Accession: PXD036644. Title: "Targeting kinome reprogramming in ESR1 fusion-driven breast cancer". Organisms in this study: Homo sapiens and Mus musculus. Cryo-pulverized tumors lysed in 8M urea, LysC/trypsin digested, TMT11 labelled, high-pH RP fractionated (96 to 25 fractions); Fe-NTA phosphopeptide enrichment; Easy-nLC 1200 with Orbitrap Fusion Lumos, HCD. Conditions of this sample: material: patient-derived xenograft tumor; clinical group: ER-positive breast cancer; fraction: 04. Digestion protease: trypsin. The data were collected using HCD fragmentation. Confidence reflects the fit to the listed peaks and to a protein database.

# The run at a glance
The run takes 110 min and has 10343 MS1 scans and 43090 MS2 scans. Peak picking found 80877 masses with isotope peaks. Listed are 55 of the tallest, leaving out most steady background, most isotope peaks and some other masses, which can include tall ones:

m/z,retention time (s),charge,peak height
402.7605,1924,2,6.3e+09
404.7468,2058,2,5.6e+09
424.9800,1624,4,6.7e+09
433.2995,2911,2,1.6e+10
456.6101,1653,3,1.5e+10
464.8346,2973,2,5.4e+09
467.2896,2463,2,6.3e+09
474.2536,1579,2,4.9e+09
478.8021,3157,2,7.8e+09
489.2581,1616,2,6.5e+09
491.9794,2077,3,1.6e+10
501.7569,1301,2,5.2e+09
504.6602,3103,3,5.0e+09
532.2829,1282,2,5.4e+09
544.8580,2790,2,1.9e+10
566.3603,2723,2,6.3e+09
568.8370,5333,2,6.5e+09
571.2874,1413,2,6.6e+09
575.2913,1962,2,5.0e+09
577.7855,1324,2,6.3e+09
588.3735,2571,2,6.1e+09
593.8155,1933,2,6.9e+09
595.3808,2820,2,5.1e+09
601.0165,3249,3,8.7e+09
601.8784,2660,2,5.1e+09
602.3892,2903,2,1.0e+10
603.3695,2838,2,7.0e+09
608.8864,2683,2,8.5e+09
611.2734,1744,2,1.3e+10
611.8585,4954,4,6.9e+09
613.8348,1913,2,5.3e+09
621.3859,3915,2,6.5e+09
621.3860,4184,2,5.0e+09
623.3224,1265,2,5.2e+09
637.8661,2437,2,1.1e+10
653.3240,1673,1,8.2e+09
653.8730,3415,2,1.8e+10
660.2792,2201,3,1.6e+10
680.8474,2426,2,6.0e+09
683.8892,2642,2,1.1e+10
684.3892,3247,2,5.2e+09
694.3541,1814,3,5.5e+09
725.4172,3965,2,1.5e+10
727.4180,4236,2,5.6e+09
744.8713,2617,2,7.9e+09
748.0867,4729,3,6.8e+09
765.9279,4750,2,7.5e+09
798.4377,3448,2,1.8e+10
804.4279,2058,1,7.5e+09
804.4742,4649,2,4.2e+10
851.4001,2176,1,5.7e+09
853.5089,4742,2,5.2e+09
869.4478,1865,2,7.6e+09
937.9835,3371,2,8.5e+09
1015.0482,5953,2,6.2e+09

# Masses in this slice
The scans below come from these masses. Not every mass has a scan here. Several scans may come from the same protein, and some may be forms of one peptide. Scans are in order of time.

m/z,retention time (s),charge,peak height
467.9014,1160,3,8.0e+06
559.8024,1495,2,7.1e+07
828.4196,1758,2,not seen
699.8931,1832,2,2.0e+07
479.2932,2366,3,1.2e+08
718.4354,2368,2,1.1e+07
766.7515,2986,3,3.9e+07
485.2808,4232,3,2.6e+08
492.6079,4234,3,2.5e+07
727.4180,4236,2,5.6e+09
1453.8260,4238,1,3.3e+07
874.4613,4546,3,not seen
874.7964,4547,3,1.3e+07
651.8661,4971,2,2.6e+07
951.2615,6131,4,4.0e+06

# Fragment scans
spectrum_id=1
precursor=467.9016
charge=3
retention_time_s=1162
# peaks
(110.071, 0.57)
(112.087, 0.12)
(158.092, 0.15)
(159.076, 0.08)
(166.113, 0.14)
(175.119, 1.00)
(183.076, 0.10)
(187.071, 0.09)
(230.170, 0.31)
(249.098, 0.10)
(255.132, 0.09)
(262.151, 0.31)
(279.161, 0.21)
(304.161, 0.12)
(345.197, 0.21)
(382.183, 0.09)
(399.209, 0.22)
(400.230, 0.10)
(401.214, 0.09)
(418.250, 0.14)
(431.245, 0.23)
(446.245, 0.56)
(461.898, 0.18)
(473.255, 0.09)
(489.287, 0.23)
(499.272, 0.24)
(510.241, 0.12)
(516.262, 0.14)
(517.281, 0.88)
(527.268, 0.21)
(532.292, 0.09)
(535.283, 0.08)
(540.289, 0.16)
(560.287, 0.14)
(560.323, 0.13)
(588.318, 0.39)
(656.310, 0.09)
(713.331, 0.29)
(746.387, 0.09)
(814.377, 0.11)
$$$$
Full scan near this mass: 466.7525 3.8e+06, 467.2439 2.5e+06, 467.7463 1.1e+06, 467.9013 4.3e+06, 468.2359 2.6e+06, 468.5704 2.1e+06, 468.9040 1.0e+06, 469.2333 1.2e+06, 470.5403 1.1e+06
Match: [TMT6plex]-DTAATGEQHSR, 99%
Fragment matches:
110.071 immonium H
112.087 immonium R-17
158.092 y1-17
159.076 int TG
175.119 y1
187.071 int GE
230.170 intact tag
255.132 y4-18^2
262.151 y2
345.197 b1
382.183 y3-17
399.209 y3
418.250 a2
446.245 b2
461.898 parent-18^3
489.287 a3
499.272 b3-18
510.241 y4-17
517.281 b3
527.268 y4
560.323 a4
588.318 b4
656.310 y5
713.331 y6
746.387 b6
814.377 y7

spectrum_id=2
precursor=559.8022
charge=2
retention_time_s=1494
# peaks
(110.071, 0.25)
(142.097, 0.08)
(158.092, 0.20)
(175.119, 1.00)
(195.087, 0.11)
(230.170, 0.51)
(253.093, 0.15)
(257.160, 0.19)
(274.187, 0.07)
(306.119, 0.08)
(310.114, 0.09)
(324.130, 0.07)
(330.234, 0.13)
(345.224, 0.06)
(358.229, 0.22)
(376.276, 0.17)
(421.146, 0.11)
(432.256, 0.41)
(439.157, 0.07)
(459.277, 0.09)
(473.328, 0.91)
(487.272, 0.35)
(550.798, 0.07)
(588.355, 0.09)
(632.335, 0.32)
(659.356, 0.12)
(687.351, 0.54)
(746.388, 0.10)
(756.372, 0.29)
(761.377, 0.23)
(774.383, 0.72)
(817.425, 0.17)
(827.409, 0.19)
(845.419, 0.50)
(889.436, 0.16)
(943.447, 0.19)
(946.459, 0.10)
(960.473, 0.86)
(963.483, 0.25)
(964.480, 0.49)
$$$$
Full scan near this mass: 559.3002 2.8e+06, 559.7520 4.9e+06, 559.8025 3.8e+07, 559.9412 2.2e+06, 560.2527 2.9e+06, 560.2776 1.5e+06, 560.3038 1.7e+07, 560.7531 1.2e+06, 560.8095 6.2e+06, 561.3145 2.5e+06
Match: [TMT6plex]-QEAESAVR, 99%
Fragment matches:
158.092 y1-17
175.119 y1
230.170 intact tag
257.160 y2-17
274.187 y2
330.234 a1
345.224 y3
358.229 b1
432.256 y4
459.277 a2
487.272 b2
550.798 parent-18^2
632.335 y6
659.356 a4
687.351 b4
746.388 a5
756.372 b5-18
761.377 y7
774.383 b5
817.425 a6
827.409 b6-18
845.419 b6

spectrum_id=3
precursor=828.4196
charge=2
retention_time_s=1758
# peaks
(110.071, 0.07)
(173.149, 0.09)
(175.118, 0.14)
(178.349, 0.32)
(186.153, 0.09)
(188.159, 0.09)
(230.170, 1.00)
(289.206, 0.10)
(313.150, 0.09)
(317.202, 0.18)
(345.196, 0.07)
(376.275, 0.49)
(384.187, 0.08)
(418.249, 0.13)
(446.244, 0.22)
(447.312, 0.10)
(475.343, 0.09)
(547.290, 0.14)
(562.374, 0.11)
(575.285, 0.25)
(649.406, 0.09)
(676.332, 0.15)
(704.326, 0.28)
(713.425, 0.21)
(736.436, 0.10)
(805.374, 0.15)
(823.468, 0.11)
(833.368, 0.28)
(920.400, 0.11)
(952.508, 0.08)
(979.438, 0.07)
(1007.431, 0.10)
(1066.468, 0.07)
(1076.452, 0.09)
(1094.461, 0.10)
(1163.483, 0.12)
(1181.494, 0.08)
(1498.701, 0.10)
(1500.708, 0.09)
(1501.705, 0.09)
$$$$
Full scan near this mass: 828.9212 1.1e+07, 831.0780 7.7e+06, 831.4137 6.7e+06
Match: [TMT6plex]-SEEEQ[Deamidated]SSSSVK[TMT6plex], 99%
Fragment matches:
230.170 intact tag
289.206 a1
317.202 b1
376.275 y1
418.249 a2
446.244 b2
475.343 y2
547.290 a3
562.374 y3
575.285 b3
649.406 y4
676.332 a4
704.326 b4
736.436 y5
805.374 a5
823.468 y6
833.368 b5
920.400 b6
952.508 y7
979.438 a7
1007.431 b7
1066.468 a8
1076.452 b8-18
1094.461 b8
1163.483 b9-18
1181.494 b9

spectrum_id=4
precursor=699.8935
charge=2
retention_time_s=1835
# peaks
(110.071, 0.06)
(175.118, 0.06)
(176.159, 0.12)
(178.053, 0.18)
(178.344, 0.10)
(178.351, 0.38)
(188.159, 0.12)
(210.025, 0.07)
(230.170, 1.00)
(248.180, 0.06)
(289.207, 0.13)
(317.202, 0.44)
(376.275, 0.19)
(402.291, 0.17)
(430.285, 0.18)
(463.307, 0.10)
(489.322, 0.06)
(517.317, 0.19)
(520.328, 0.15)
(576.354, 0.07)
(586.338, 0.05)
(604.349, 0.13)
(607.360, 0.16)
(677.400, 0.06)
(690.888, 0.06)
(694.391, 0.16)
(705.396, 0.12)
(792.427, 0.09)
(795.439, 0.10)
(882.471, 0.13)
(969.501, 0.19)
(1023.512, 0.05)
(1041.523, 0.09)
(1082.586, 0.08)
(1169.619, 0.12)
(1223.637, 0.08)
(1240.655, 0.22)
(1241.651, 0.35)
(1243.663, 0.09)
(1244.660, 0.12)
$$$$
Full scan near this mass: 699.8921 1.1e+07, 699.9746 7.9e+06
Match: [TMT6plex]-SLSSTSSGSK[TMT6plex], 99%
Fragment matches:
230.170 intact tag
289.207 a1
317.202 b1
376.275 y1
402.291 a2
430.285 b2
463.307 y2
489.322 a3
517.317 b3
520.328 y3
576.354 a4
586.338 b4-18
604.349 b4
607.360 y4
677.400 a5
690.888 parent-18^2
694.391 y5
705.396 b5
792.427 b6
795.439 y6
882.471 y7
969.501 y8
1023.512 b9
1082.586 y9

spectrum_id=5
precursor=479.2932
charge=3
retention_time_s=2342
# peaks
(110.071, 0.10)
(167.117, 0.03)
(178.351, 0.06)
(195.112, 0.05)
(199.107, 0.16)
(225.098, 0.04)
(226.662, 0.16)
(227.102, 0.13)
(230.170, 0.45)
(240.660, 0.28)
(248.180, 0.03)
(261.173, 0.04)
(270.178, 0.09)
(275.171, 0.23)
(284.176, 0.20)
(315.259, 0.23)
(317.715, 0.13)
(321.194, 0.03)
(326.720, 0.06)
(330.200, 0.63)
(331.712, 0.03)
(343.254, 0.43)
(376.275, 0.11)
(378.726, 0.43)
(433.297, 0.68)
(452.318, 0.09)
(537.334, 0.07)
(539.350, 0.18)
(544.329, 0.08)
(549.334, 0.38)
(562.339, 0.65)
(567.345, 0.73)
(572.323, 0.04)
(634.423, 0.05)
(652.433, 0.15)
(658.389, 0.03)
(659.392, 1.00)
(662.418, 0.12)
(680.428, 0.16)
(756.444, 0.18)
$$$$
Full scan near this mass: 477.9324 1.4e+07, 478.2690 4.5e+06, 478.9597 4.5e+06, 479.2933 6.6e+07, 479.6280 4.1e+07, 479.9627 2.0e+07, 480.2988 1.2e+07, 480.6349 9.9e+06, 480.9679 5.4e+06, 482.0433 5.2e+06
Match: [TMT6plex]-IHSLPPEGK[TMT6plex], 99%
Fragment matches:
110.071 immonium H
167.117 int PP-28
195.112 int PP
199.107 int PE-28
225.098 int HS
227.102 int PE
230.170 intact tag
240.660 b2^2
275.171 b3-18^2
284.176 b3^2
315.259 a1
321.194 y4-18^2
330.200 y4^2
331.712 b4-18^2
343.254 b1
376.275 y1
378.726 y5^2
433.297 y2
452.318 a2
539.350 a3
544.329 y3-18
549.334 b3-18
562.339 y3
567.345 b3
652.433 a4
659.392 y4
662.418 b4-18
680.428 b4
756.444 y5

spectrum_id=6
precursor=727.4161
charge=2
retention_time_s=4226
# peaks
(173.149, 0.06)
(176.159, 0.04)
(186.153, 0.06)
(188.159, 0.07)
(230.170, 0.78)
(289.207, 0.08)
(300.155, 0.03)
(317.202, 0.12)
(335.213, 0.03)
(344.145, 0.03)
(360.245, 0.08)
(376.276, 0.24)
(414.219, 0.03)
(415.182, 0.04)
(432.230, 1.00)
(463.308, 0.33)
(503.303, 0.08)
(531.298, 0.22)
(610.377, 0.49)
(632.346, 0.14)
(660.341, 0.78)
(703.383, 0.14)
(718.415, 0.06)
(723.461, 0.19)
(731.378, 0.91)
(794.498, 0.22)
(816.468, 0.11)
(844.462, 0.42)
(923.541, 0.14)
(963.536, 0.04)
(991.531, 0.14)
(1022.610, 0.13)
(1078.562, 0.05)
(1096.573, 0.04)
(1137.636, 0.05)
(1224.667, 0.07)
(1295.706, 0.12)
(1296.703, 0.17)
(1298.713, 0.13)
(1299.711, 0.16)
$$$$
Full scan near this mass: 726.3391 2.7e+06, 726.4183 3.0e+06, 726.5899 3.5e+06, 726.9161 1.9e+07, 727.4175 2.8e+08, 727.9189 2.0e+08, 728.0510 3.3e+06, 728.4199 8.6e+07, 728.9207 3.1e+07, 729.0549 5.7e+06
Match: [TMT6plex]-SDVEAIFSK[TMT6plex], 99%
Fragment matches:
230.170 intact tag
289.207 a1
300.155 int VEA
317.202 b1
344.145 int DVE
376.276 y1
414.219 b2-18
415.182 int DVEA
432.230 b2
463.308 y2
503.303 a3
531.298 b3
610.377 y3
632.346 a4
660.341 b4
703.383 a5
718.415 parent-18^2
723.461 y4
731.378 b5
794.498 y5
816.468 a6
844.462 b6
923.541 y6
963.536 a7
991.531 b7
1022.610 y7
1078.562 b8
1137.636 y8

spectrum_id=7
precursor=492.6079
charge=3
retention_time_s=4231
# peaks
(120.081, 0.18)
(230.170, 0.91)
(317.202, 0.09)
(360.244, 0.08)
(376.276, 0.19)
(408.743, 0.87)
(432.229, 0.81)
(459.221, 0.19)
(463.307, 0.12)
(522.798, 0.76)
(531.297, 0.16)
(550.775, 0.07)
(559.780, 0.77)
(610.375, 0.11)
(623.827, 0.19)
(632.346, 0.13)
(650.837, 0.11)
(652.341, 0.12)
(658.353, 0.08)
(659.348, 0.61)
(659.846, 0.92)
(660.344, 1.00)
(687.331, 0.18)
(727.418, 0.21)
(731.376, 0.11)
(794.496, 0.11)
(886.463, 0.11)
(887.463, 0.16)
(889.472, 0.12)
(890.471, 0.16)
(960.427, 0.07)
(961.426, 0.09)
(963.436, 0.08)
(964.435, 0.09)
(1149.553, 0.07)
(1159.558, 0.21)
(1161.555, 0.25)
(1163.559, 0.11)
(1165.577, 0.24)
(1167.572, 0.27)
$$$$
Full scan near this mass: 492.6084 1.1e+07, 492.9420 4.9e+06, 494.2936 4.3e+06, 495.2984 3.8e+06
Match: unidentified

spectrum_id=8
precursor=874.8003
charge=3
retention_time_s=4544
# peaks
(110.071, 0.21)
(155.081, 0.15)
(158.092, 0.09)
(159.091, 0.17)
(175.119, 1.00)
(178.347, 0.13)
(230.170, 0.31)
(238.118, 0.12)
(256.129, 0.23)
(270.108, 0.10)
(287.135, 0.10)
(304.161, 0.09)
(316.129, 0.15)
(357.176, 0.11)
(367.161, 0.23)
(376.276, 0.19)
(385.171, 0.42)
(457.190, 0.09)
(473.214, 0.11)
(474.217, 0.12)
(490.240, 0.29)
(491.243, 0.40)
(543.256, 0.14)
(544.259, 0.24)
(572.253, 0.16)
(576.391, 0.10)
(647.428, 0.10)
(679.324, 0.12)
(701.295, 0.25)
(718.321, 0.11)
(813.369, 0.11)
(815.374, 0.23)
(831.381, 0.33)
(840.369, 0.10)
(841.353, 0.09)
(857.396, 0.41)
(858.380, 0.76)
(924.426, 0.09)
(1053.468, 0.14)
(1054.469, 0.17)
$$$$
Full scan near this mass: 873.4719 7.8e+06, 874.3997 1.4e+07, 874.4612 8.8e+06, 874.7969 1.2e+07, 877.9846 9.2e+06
Match: [TMT6plex]-YGNDSSAELSELHSAALASLK[TMT6plex] via the M+1 peak, 90%
Fragment matches:
110.071 immonium H
230.170 intact tag
376.276 y1
576.391 y3
647.428 y4
679.324 b4
924.426 b7
1053.468 b8
1054.469 b8+i

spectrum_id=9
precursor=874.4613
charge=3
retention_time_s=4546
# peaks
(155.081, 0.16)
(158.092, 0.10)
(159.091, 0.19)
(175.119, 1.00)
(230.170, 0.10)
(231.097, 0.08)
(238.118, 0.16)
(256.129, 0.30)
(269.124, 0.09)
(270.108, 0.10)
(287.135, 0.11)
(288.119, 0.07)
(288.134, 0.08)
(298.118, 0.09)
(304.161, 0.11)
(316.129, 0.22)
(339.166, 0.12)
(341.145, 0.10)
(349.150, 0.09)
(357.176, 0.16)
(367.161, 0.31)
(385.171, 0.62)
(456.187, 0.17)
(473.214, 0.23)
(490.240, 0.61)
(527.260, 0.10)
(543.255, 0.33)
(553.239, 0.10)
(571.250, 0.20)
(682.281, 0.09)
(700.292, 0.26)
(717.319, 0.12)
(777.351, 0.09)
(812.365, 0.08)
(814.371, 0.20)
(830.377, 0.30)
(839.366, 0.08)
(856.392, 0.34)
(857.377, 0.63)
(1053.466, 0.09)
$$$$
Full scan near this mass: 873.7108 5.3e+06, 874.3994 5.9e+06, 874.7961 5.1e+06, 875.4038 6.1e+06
Match: [TMT6plex]-YGNDSSAELSELHSAALASLK[TMT6plex], 60%; alternatively [TMT6plex]-ELQAK[TMT6plex]ADSSNDEAVADTSRR, 15%
Different peptides fit this precursor.
Fragment matches for the leading candidate:
230.170 intact tag
1053.466 b8

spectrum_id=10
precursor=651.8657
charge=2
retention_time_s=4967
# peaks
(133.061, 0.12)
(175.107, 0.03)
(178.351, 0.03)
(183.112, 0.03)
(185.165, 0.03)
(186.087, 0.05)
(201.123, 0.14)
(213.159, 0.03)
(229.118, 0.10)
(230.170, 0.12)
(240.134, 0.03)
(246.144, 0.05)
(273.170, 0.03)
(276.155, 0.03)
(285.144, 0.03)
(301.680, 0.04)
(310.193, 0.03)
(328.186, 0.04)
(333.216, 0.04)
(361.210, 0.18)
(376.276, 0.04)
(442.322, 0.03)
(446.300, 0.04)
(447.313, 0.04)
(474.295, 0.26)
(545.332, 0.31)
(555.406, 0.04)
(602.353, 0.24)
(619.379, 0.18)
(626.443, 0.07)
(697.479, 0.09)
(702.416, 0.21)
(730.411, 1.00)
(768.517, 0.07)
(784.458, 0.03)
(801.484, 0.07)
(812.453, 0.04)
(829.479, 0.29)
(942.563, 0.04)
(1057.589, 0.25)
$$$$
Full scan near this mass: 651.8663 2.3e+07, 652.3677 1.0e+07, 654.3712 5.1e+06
Match: [TMT6plex]-MIAGQVLDIN, 99%
Fragment matches:
133.061 y1
185.165 int VL-28
186.087 int GQ
213.159 int VL
229.118 y2-17
230.170 intact tag
246.144 y2
328.186 int VLD
333.216 a1
361.210 b1
446.300 a2
474.295 b2
545.332 b3
602.353 b4
702.416 a5
730.411 b5
801.484 a6
812.453 b6-17
829.479 b6
942.563 b7
1057.589 b8

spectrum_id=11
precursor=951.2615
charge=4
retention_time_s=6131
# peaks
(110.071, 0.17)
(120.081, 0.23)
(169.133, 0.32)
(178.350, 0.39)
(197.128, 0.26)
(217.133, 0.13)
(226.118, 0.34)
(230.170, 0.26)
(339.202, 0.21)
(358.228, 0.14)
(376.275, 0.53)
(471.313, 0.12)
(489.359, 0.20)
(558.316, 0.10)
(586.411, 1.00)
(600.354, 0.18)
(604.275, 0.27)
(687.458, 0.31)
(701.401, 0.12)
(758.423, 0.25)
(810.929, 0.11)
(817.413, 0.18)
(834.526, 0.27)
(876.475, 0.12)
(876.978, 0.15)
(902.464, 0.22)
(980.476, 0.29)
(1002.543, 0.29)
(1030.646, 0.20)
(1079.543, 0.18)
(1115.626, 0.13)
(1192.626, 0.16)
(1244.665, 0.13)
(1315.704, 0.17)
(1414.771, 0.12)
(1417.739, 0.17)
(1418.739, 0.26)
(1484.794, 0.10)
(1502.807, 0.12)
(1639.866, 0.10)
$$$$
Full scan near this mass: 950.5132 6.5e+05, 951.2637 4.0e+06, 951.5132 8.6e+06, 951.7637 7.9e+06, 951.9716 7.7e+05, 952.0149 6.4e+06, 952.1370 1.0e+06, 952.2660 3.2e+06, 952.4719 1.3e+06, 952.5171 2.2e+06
Match: [TMT6plex]-QIETGPFLEAVSHLPPFFDC[Carbamidomethyl]LGSPVFTPIK[TMT6plex], 99%
Fragment matches:
110.071 immonium H
120.081 immonium F
169.133 int PV-28
197.128 int PV
230.170 intact tag
358.228 b1
376.275 y1
471.313 b2
489.359 y2
586.411 y3
600.354 b3
604.275 int PPFFD
687.458 y4
701.401 b4
758.423 b5
810.929 b13-18^2
834.526 y5
876.475 b14^2
876.978 b14^2+i
1002.543 b7
1030.646 y7
1115.626 b8
1244.665 b9
1315.704 b10
1414.771 b11

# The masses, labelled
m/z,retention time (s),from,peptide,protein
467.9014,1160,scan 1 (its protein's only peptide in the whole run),[TMT6plex]-DTAATGEQHSR,RAB11FIP3 (rests on one peptide)
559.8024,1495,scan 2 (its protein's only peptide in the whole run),[TMT6plex]-QEAESAVR,DNAJC11 (rests on one peptide)
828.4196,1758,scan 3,[TMT6plex]-SEEEQ[Deamidated]SSSSVK[TMT6plex],HNRNPC
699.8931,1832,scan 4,[TMT6plex]-SLSSTSSGSK[TMT6plex],MCC
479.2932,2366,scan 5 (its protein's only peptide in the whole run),[TMT6plex]-IHSLPPEGK[TMT6plex],COX8A (rests on one peptide)
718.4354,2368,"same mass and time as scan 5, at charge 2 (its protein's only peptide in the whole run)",[TMT6plex]-IHSLPPEGK[TMT6plex],COX8A (rests on one peptide)
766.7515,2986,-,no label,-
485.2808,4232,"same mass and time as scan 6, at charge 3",[TMT6plex]-SDVEAIFSK[TMT6plex],HNRNPC (or a close relative)
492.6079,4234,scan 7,no label,-
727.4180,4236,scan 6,[TMT6plex]-SDVEAIFSK[TMT6plex],HNRNPC (or a close relative)
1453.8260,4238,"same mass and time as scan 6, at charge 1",[TMT6plex]-SDVEAIFSK[TMT6plex],HNRNPC (or a close relative)
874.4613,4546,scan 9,[TMT6plex]-YGNDSSAELSELHSAALASLK[TMT6plex] (uncertain),"MCC, if the peptide is right"
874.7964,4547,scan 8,[TMT6plex]-YGNDSSAELSELHSAALASLK[TMT6plex] via the M+1 peak,MCC
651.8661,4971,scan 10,[TMT6plex]-MIAGQVLDIN,HNRNPC
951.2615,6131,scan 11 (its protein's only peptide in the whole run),[TMT6plex]-QIETGPFLEAVSHLPPFFDC[Carbamidomethyl]LGSPVFTPIK[TMT6plex],GLTP (rests on one peptide)

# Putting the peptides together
- Scans 3, 6 and 10: 3 peptides of Heterogeneous nuclear ribonucleoproteins C1/C2 (HNRNPC, P07910, Homo sapiens). These scans cover residues 31-39, 74-83 and 233-243 of its 306 residues. 1 of the peptides could also come from a close relative.
- Scans 4 and 8: 2 peptides of Colorectal mutant cancer protein (MCC, P23508, Homo sapiens). These scans cover residues 9-29 and 681-690 of its 829 residues. Scan 9 may belong here too.